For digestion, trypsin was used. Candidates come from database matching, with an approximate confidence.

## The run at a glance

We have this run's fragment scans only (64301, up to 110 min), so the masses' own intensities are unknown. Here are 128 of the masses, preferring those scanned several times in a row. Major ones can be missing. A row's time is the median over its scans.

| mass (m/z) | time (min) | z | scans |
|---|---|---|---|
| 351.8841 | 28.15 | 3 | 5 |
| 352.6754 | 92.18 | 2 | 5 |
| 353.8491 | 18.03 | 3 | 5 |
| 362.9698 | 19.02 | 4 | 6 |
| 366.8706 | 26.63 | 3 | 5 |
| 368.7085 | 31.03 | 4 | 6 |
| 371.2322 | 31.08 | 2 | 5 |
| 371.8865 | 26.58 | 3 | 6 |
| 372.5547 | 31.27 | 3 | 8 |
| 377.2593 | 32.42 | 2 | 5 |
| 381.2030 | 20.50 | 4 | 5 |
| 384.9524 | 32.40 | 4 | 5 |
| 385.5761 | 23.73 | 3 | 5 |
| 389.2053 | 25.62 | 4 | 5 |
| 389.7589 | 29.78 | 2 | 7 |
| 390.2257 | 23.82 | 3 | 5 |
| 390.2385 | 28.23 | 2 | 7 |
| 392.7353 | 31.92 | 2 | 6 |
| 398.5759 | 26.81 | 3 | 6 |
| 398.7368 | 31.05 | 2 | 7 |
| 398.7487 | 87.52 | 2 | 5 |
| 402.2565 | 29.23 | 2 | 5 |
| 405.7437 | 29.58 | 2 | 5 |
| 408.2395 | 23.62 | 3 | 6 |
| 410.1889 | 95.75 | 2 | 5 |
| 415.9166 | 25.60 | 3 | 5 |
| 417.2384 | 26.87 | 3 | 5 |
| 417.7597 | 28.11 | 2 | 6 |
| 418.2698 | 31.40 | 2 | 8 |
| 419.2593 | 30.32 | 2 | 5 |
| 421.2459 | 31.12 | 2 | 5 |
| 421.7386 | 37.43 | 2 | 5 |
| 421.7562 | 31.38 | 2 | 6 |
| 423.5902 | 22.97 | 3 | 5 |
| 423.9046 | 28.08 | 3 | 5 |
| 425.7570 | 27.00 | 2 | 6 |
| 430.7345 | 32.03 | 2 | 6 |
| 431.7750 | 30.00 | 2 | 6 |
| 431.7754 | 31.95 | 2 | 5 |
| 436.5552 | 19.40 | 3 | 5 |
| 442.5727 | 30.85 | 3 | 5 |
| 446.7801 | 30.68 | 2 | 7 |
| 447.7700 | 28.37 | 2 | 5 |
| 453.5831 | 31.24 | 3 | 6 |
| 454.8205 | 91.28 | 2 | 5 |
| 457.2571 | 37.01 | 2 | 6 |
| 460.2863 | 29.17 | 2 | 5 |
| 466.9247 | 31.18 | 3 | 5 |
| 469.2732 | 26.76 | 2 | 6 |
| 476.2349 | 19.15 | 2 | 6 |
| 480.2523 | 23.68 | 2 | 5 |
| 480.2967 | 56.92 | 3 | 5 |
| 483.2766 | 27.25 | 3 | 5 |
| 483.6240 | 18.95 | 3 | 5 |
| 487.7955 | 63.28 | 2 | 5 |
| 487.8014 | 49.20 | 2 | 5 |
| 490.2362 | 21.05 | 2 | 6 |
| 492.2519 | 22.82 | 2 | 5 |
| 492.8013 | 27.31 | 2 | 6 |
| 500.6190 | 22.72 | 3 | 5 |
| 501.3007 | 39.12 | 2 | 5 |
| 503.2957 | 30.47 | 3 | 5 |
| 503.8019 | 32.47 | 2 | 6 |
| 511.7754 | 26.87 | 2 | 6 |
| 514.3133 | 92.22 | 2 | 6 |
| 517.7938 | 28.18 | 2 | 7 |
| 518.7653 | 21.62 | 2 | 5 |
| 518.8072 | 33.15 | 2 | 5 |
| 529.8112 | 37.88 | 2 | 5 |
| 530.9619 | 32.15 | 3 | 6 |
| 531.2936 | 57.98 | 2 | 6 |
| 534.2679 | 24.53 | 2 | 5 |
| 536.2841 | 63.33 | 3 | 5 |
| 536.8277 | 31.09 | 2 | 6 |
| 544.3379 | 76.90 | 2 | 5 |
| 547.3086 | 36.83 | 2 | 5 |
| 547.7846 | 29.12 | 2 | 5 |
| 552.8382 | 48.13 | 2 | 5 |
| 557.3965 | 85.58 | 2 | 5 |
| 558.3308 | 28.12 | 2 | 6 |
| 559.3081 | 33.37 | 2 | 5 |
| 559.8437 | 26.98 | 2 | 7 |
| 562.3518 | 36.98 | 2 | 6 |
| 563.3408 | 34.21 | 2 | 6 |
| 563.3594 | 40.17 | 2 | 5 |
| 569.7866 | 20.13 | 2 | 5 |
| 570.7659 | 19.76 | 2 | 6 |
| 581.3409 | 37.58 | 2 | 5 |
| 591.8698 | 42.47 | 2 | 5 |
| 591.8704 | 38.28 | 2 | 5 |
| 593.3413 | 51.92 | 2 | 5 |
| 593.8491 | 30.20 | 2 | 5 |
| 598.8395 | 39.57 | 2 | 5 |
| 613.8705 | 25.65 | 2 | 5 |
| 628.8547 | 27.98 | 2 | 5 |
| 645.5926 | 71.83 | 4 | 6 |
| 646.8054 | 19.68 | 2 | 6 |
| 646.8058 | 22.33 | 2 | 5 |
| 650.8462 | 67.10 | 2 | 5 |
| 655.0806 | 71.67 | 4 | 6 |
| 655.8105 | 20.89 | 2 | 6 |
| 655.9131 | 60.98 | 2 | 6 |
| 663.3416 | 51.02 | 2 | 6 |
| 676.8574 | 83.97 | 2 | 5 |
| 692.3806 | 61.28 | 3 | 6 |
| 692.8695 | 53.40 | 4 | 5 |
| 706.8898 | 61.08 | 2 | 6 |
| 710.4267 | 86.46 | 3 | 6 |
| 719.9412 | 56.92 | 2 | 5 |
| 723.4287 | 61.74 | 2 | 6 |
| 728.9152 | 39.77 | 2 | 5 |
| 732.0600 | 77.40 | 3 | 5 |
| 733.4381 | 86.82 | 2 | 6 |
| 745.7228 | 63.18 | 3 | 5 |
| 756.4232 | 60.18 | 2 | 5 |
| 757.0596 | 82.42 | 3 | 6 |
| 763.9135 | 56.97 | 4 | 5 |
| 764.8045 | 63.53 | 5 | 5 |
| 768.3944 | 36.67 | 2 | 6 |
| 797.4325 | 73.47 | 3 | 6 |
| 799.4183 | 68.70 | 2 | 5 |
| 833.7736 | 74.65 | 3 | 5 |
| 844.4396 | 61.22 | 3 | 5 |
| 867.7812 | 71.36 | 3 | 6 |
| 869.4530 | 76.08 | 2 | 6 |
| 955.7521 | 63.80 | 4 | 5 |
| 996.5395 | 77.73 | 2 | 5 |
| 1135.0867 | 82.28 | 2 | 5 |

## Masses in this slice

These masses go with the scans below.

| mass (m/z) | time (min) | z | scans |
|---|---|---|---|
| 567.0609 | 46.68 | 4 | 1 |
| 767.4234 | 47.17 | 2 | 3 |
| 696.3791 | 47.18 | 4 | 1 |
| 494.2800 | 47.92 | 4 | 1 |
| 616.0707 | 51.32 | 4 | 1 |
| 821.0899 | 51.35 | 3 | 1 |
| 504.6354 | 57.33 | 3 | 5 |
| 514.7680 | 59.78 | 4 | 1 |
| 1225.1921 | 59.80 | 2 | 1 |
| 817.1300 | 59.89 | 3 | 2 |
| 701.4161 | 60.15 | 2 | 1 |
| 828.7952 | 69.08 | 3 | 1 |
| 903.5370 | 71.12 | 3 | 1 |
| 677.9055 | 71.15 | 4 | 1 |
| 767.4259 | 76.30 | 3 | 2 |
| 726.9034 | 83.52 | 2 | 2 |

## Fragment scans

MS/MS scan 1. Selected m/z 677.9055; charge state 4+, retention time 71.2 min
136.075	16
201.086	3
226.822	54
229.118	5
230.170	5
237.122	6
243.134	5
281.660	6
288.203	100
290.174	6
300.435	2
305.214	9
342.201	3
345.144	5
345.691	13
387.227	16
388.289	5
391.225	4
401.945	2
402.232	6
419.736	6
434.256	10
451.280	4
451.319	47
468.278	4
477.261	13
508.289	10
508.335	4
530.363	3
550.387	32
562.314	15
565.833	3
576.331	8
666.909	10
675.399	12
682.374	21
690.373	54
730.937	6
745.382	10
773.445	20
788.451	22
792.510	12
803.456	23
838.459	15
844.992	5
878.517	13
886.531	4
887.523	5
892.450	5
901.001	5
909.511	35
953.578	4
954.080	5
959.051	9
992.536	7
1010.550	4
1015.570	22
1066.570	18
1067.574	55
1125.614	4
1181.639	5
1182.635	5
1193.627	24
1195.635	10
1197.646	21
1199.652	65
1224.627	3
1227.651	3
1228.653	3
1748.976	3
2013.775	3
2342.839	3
Candidate sequences:
* [TMTpro]-EQQIPK[TMTpro]QDIEVIEVK[TMTpro]: 0.99
Fragment ions: tag ion 305.214, IEV internal 342.201, b1 434.256, y1 451.319, y2 550.387, b2 562.314, b6(2+) 666.909, b3 690.373, b7(2+) 730.937, PK[TMTpro]QD internal 773.445, b8(2+) 788.451, y4 792.510, b4 803.456, b9(2+) 844.992, PK[TMTpro]QDI internal 886.531, b10-NH3(2+) 901.001, b10(2+) 909.511, y11(2+) 953.578, y11(2+)+i 954.080, b11(2+) 959.051, PK[TMTpro]QDIE internal 1015.570
Likely co-fragmented peptide: [TMTpro]-GDVVYLDLR/2 at m/z 677.39, with y2 288.203, b2 477.261, b3 576.331, b4 675.399, b5 838.459, y8 992.536, b7 1066.570

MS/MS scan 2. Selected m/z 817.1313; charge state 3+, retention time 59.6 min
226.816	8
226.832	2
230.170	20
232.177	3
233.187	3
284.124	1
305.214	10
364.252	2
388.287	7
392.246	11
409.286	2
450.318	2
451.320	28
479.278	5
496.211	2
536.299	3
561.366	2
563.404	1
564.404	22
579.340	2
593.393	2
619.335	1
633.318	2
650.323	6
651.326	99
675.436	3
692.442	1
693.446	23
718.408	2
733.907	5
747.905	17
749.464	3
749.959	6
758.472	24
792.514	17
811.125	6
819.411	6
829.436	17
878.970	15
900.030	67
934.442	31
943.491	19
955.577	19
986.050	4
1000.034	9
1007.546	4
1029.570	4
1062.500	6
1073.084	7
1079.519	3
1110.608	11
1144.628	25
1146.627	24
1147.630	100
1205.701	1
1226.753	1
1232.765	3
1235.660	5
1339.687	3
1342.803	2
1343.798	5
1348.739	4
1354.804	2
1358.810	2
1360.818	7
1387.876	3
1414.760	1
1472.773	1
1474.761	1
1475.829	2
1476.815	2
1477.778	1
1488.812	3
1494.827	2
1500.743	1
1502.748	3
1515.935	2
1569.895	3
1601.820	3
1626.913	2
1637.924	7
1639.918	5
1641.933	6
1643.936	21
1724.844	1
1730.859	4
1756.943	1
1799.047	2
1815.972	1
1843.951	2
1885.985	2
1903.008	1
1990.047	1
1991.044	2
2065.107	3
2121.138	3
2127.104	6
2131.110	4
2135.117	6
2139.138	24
Candidate sequences:
* [TMTpro]-SSGDPADQK[TMTpro]YVELK[TMTpro]: 0.99
Fragment ions: DPA internal 284.124, tag ion 305.214, a1 364.252, b1 392.246, y1 451.320, b2 479.278, b3 536.299, QK[TMTpro] internal 561.366, y2 564.404, b4-H2O 633.318, b4 651.326, y3-H2O 675.436, y3 693.446, b9(2+) 747.905, y7-H2O(2+) 749.464, y7-NH3(2+) 749.959, y7(2+) 758.472, y4 792.514, prec-H2O(3+) 811.125, b6 819.411, b10(2+) 829.436, b11(2+) 878.970, y10(2+) 900.030, b7 934.442, b12(2+) 943.491, y5 955.577, y12(2+) 986.050, b13(2+) 1000.034, PADQK[TMTpro]Y internal 1007.546, y13(2+) 1029.570, b8 1062.500, y6 1387.876, b9-NH3 1477.778, y7 1515.935, b11 1756.943, y10 1799.047, b12 1885.985

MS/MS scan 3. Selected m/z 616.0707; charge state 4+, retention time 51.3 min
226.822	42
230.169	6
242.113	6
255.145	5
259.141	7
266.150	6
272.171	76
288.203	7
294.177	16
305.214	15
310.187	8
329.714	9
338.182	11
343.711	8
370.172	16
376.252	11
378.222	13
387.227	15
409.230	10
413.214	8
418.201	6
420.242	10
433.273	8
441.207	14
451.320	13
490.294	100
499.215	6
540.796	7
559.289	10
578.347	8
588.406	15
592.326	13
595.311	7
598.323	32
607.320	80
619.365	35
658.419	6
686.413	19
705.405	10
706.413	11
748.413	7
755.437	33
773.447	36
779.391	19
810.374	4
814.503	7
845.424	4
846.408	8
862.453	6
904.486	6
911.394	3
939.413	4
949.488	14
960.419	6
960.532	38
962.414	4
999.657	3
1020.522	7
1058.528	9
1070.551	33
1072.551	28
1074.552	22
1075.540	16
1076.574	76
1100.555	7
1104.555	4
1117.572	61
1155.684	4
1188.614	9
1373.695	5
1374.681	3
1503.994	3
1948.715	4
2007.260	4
Candidate sequences:
* [TMTpro]-AGGPVSMPSGQAPASNEPLHPR: 0.99
Fragment ions: PSG internal 242.113, y2-NH3 255.145, y2 272.171, tag ion 305.214, y5(2+) 310.187, PSGQ internal 370.172, b1 376.252, y3 409.230, b2 433.273, PSGQA internal 441.207, b3 490.294, PASNE internal 499.215, y10(2+) 559.289, y5 619.365, a5 658.419, b5 686.413, y6 748.413, b6-H2O 755.437, b6 773.447, y15(2+) 779.391, y7-NH3 845.424, y7 862.453, b7 904.486, y8 949.488, y9 1020.522, y10-NH3 1100.555, y10 1117.572, y11 1188.614, y13 1373.695

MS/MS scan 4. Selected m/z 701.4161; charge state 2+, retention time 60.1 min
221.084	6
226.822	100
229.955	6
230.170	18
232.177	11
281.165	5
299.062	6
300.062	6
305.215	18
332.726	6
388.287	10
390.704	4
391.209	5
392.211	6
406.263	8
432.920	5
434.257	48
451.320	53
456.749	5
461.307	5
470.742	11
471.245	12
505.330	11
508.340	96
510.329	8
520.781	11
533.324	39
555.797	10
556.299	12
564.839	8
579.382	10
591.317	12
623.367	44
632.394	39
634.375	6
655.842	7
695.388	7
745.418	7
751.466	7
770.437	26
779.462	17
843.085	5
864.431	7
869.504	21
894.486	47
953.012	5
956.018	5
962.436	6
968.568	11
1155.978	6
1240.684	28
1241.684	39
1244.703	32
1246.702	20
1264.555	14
Candidate sequences:
* [TMTpro]-EVVFN[Deamidated]GK[TMTpro]: 0.99
Fragment ions: tag ion 305.215, a1 406.263, b1 434.257, y1 451.320, a2 505.330, y2 508.340, b2 533.324, y3 623.367, b3 632.394, a4 751.466, y4 770.437, b4 779.462, y5 869.504, b5 894.486, y6 968.568

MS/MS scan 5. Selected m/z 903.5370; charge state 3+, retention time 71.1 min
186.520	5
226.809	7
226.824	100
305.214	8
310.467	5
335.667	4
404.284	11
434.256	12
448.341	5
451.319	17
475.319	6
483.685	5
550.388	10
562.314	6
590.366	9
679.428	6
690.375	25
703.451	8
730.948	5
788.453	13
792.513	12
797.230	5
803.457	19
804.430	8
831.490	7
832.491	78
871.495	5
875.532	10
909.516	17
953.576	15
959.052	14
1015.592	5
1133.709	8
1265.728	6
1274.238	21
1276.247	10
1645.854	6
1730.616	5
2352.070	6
Same neutral mass as scan 1, in a different charge state and at about the same time. The peaks in common include scan 1's b4, b8(2+), b10(2+), b11(2+), y1, y2, y4 and y11(2+).
Candidate sequences:
* [TMTpro]-EQQIPK[TMTpro]QDIEVIEVK[TMTpro]: 0.99
Fragment ions: tag ion 305.214, b1 434.256, y1 451.319, y2 550.388, b2 562.314, y3 679.428, b3 690.375, b8(2+) 788.453, y4 792.513, b4 803.457, b10(2+) 909.516, y11(2+) 953.576, b11(2+) 959.052, b12(2+) 1015.592, y7 1133.709

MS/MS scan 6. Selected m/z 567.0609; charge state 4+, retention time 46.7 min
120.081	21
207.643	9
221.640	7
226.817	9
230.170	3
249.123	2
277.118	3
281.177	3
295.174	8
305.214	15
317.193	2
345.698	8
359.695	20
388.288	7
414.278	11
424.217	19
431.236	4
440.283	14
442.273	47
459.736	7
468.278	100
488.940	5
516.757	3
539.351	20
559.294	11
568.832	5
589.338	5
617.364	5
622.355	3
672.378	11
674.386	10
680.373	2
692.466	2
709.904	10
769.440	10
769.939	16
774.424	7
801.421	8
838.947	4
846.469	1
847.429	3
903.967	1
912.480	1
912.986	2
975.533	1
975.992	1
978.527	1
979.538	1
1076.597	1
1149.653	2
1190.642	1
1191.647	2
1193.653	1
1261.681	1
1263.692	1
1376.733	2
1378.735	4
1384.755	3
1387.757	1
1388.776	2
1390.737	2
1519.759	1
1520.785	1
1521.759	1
Candidate sequences:
* [TMTpro]-HFEEANK[TMTpro]ELQNAAR: 0.99
Fragment ions: immonium F 120.081, b1(2+) 221.640, FE-CO internal 249.123, FE internal 277.118, b2(2+) 295.174, tag ion 305.214, y3 317.193, b3(2+) 359.695, a1 414.278, b4(2+) 424.217, y4 431.236, b1 442.273, b5(2+) 459.736, b7(3+) 488.940, b6(2+) 516.757, y5 559.294, b2 589.338, y8(2+) 617.364, y6 672.378, y9(2+) 674.386, y10(2+) 709.904, y11(2+) 774.424, y7 801.421, y12(2+) 838.947, b4 847.429, y13-NH3(2+) 903.967, y13(2+) 912.480, y13(2+)+i 912.986

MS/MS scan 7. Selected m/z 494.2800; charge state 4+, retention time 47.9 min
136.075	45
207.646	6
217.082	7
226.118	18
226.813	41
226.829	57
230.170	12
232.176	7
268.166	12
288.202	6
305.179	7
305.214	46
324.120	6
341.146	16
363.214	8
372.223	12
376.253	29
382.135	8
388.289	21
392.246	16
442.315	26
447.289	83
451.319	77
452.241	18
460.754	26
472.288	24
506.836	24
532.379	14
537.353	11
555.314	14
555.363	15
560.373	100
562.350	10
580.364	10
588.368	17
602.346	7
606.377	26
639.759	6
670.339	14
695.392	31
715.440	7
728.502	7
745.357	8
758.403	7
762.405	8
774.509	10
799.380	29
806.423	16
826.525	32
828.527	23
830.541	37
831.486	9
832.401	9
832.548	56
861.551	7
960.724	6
Candidate sequences:
* [TMTpro]-SYDEYEK[TMTpro]K[TMTpro]: 0.99
Fragment ions: immonium Y 136.075, tag ion 305.214, b1 392.246, y2(2+) 442.315, y1 451.319, y3(2+) 506.836, b2 555.314, y4(2+) 588.368, b3 670.339, b7(2+) 762.405, b4 799.380

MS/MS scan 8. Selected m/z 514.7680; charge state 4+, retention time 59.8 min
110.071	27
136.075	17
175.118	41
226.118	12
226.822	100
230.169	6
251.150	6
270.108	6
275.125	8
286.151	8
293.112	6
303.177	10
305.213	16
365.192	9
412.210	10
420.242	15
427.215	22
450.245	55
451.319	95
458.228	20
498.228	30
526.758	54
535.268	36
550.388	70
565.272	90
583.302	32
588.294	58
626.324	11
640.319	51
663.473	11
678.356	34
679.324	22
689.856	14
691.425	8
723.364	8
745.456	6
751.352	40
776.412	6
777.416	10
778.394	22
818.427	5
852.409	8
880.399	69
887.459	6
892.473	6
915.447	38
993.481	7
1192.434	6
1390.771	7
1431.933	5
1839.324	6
Candidate sequences:
* [TMTpro]-DDSGVHHLNVLDFQR: 0.99
Fragment ions: immonium H 110.071, y1 175.118, HL internal 251.150, HH internal 275.125, y2-NH3 286.151, y2 303.177, tag ion 305.213, HLN internal 365.192, b1 420.242, b9(3+) 427.215, y3 450.245, b6(2+) 458.228, b7(2+) 526.758, b2 535.268, y4 565.272, b8(2+) 583.302, b9(2+) 640.319, y5 678.356, b4 679.324, b10(2+) 689.856, b5 778.394, a6 887.459, b6 915.447

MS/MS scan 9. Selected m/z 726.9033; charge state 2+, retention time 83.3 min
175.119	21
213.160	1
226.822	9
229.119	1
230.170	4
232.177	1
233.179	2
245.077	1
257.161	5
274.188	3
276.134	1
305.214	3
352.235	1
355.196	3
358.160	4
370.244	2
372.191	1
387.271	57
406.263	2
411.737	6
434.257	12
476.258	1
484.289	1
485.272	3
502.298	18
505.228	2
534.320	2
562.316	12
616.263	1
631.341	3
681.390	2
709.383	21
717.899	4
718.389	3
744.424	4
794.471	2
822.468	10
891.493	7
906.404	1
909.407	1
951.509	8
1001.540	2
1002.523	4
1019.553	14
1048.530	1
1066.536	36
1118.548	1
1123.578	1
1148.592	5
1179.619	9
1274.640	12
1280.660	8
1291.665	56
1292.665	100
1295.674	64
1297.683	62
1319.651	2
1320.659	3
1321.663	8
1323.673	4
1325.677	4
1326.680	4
Candidate sequences:
* [TMTpro]-EQFLEDLVR: 0.99
Fragment ions: y1 175.119, LV internal 213.160, DL internal 229.119, ED internal 245.077, y2-NH3 257.161, y2 274.188, QF internal 276.134, tag ion 305.214, LED internal 358.160, y3-NH3 370.244, y3 387.271, a1 406.263, b1 434.257, y4-H2O 484.289, y4-NH3 485.272, y4 502.298, FLED internal 505.228, a2 534.320, b2 562.316, y5 631.341, a3 681.390, b3 709.383, prec-H2O(2+) 717.899, prec-NH3(2+) 718.389, y6 744.424, a4 794.471, b4 822.468, y7 891.493, b5 951.509, y8-H2O 1001.540, y8-NH3 1002.523, y8 1019.553, b6-H2O 1048.530, b6 1066.536, b7 1179.619

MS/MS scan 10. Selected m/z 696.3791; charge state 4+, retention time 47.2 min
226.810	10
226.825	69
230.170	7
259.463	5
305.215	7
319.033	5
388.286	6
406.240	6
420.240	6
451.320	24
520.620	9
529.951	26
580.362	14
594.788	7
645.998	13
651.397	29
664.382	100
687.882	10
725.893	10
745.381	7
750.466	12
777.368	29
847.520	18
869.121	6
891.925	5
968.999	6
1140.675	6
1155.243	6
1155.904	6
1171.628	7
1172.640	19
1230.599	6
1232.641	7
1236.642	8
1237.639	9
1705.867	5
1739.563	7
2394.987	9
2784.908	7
Candidate sequences:
* [TMTpro]-DAGNDPSK[TMTpro]GHAYNPVAEK[TMTpro]: 0.99
Fragment ions: tag ion 305.215, b1 420.240, y1 451.320, b10(3+) 529.951, y2 580.362, b13(3+) 645.998, y3 651.397, b9(2+) 725.893, y4 750.466, b5 777.368, y5 847.520

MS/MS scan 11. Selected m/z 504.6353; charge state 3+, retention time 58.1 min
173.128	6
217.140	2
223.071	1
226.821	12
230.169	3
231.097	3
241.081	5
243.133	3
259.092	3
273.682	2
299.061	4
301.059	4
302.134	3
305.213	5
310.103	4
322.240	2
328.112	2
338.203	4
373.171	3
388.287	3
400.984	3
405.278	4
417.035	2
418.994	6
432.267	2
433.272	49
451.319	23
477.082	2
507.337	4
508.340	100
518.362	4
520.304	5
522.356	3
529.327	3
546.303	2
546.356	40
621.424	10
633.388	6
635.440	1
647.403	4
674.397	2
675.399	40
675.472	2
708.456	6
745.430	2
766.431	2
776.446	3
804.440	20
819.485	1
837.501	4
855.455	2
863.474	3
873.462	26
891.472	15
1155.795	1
Candidate sequences:
* [TMTpro]-QLEESLGK[TMTpro]: 0.99
Fragment ions: EE-CO internal 231.097, EE-H2O internal 241.081, LE internal 243.133, EE internal 259.092, tag ion 305.213, a1 405.278, b1 433.272, y1 451.319, y2 508.340, a2 518.362, b2-NH3 529.327, b2 546.356, y3 621.424, a3 647.403, b3 675.399, y4 708.456, a4 776.446, b4 804.440, y5-H2O 819.485, y5 837.501, a5 863.474, b5-H2O 873.462, b5 891.472

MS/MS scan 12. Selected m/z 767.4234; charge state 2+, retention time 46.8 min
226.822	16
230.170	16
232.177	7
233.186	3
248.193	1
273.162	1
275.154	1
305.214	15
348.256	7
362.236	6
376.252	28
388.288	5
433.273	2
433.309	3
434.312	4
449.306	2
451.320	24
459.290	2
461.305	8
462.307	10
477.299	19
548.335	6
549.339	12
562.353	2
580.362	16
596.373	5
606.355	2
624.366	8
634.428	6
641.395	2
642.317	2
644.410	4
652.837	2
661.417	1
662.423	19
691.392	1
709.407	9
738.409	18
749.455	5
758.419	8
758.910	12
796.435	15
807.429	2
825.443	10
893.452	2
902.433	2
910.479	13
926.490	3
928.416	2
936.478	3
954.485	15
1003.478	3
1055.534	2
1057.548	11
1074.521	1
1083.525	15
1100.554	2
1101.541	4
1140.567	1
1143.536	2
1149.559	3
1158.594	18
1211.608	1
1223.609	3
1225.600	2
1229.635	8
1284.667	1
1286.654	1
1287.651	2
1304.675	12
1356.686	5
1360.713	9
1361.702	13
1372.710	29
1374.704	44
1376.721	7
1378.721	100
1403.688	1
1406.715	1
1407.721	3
Candidate sequences:
* [TMTpro]-ATFNSEEK[TMTpro]: 0.99
Fragment ions: tag ion 305.214, a1 348.256, b1 376.252, y1-H2O 433.309, a2 449.306, y1 451.320, b2-H2O 459.290, b2 477.299, y2-H2O 562.353, y2 580.362, a3 596.373, b3-H2O 606.355, b3 624.366, y3-H2O 691.392, y3 709.407, b4 738.409, prec-H2O(2+) 758.419, prec-NH3(2+) 758.910, y4 796.435, b5-H2O 807.429, b5 825.443, y5-NH3 893.452, y5 910.479, a6 926.490, b6-H2O 936.478, b6 954.485, a7 1055.534, y6 1057.548, b7 1083.525, y7 1158.594

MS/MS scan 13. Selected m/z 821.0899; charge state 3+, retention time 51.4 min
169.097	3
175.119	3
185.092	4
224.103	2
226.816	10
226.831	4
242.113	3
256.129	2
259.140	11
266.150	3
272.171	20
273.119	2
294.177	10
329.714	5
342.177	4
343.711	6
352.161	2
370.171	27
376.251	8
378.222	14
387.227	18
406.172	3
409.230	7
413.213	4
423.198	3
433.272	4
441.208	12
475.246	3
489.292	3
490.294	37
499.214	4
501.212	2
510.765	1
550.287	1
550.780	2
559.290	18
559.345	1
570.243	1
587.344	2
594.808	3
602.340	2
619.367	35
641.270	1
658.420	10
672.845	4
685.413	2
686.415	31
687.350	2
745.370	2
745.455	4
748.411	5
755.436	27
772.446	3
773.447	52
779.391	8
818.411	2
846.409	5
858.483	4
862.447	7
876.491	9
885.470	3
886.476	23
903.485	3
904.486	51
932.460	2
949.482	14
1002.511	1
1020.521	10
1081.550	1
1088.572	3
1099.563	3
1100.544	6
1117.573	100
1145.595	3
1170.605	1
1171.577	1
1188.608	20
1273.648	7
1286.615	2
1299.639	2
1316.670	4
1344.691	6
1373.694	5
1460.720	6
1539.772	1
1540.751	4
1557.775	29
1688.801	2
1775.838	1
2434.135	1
The same neutral mass as scan 3, in a different charge state and at about the same time. The peaks in common include scan 3's y7, y8, y9, y10, y10(2+), y11, y13 and y15(2+).
Candidate sequences:
* [TMTpro]-AGGPVSMPSGQAPASNEPLHPR: 0.99
Fragment ions: AP internal 169.097, y1 175.119, PS internal 185.092, PSG-H2O internal 224.103, PSG internal 242.113, PAS internal 256.129, y2 272.171, SGQ internal 273.119, PSGQ internal 370.171, b1 376.251, y3 409.230, b2 433.272, PSGQA internal 441.208, y8(2+) 475.246, b3 490.294, PASNE internal 499.214, y9(2+) 510.765, y10-H2O(2+) 550.287, y10-NH3(2+) 550.780, y10(2+) 559.290, b4 587.344, y11(2+) 594.808, y5-NH3 602.340, y5 619.367, a5 658.420, b5 686.415, y13(2+) 687.350, a6 745.455, y6 748.411, b6-H2O 755.436, b6 773.447, y15(2+) 779.391, y7 862.447, a7 876.491, b7-H2O 886.476, b7 904.486, y8-NH3 932.460, y8 949.482, y9-H2O 1002.511, y9 1020.521, b9 1088.572, y10-H2O 1099.563, y10-NH3 1100.544, y10 1117.573, b10 1145.595, y11-H2O 1170.605, y11-NH3 1171.577, y11 1188.608, b11 1273.648, y12-NH3 1299.639, y12 1316.670, b12 1344.691, y13 1373.694, y14 1460.720, y15-H2O 1539.772, y15-NH3 1540.751, y15 1557.775, y16 1688.801, y17 1775.838

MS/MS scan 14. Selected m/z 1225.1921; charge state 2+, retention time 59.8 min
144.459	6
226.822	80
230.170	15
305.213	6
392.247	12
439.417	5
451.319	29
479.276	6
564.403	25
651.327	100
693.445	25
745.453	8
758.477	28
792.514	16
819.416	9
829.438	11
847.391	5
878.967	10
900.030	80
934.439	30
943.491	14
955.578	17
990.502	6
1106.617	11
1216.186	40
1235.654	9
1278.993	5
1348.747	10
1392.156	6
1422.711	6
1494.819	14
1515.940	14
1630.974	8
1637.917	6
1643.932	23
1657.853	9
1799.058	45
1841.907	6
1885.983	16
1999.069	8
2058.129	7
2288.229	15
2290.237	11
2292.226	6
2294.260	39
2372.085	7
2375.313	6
The same neutral mass as scan 2, at another charge and at about the same time. Shared peaks include scan 2's y2, y3, y4, y5, y7, y7(2+), y10 and y10(2+).
Candidate sequences:
* [TMTpro]-SSGDPADQK[TMTpro]YVELK[TMTpro]: 0.99
Fragment ions: tag ion 305.213, b1 392.247, y1 451.319, b2 479.276, y2 564.403, b4 651.327, y3 693.445, y7(2+) 758.477, y4 792.514, b6 819.416, b10(2+) 829.438, b11(2+) 878.967, y10(2+) 900.030, b7 934.439, b12(2+) 943.491, y5 955.578, prec-H2O(2+) 1216.186, b9 1494.819, y7 1515.940, y8 1630.974, b10 1657.853, y10 1799.058, b12 1885.983, b13 1999.069, y13 2058.129

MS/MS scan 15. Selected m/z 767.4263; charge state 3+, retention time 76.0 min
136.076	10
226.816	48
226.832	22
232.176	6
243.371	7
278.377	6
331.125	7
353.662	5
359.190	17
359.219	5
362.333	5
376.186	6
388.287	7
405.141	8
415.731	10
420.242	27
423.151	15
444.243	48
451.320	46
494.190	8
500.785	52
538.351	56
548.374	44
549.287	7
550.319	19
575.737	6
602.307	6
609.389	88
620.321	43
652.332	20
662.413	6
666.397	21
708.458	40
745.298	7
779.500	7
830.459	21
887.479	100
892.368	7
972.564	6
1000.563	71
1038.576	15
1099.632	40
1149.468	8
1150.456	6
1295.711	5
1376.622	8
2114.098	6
Candidate sequences:
* [TMTpro]-N[Deamidated]EAPLGIVYGSDAVASK[TMTpro]: 0.99
Fragment ions: immonium Y 136.076, GSDA internal 331.125, b1 420.242, YGSD internal 423.151, y1 451.320, y2 538.351, b2 549.287, b3-H2O 602.307, y3 609.389, b3 620.321, y4 708.458, y5 779.500, b5 830.459, b6 887.479, a7 972.564, b7 1000.563, y8 1038.576, b8 1099.632

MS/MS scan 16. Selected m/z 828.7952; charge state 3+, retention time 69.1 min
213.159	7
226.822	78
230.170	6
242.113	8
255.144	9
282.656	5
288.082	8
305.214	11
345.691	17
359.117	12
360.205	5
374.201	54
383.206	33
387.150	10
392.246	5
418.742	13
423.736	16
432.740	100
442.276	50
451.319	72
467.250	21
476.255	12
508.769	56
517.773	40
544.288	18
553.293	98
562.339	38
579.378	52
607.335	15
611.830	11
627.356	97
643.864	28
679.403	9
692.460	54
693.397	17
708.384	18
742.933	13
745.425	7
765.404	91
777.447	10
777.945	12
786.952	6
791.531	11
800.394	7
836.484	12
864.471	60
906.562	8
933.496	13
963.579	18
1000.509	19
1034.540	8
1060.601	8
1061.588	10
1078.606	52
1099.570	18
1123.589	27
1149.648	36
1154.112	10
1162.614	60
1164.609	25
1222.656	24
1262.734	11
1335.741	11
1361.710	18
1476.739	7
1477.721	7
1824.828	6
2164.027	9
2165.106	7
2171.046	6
Candidate sequences:
* [TMTpro]-STNTGVSTAVLAN[Deamidated]GDVLQK[TMTpro]: 0.99
Fragment ions: N[Deamidated]GD internal 288.082, tag ion 305.214, AN[Deamidated]GD internal 359.117, N[Deamidated]GDV internal 387.150, b1 392.246, y1 451.319, y2 579.378, b3 607.335, y3 692.460, b4 708.384, b5 765.404, y4 791.531, a6 836.484, b6 864.471, y5 906.562, b7-H2O 933.496, y6 963.579, b8-H2O 1034.540, y7-H2O 1060.601, y7-NH3 1061.588, y7 1078.606, b9 1123.589, y8 1149.648, b10 1222.656, y9 1262.734, b11 1335.741

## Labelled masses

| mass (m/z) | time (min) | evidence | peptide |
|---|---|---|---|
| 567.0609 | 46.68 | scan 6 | [TMTpro]-HFEEANK[TMTpro]ELQNAAR |
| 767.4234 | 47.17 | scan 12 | [TMTpro]-ATFNSEEK[TMTpro] |
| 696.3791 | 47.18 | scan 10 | [TMTpro]-DAGNDPSK[TMTpro]GHAYNPVAEK[TMTpro] |
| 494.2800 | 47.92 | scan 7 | [TMTpro]-SYDEYEK[TMTpro]K[TMTpro] |
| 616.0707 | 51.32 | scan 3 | [TMTpro]-AGGPVSMPSGQAPASNEPLHPR |
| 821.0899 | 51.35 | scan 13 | [TMTpro]-AGGPVSMPSGQAPASNEPLHPR |
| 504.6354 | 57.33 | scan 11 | [TMTpro]-QLEESLGK[TMTpro] |
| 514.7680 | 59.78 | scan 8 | [TMTpro]-DDSGVHHLNVLDFQR |
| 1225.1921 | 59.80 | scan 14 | [TMTpro]-SSGDPADQK[TMTpro]YVELK[TMTpro] |
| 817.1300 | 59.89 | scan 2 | [TMTpro]-SSGDPADQK[TMTpro]YVELK[TMTpro] |
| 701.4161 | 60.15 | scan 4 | [TMTpro]-EVVFN[Deamidated]GK[TMTpro] |
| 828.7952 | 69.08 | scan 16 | [TMTpro]-STNTGVSTAVLAN[Deamidated]GDVLQK[TMTpro] |
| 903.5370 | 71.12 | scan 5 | [TMTpro]-EQQIPK[TMTpro]QDIEVIEVK[TMTpro] |
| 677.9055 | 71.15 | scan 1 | [TMTpro]-EQQIPK[TMTpro]QDIEVIEVK[TMTpro] |
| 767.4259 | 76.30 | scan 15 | [TMTpro]-N[Deamidated]EAPLGIVYGSDAVASK[TMTpro] |
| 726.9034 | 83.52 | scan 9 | [TMTpro]-EQFLEDLVR |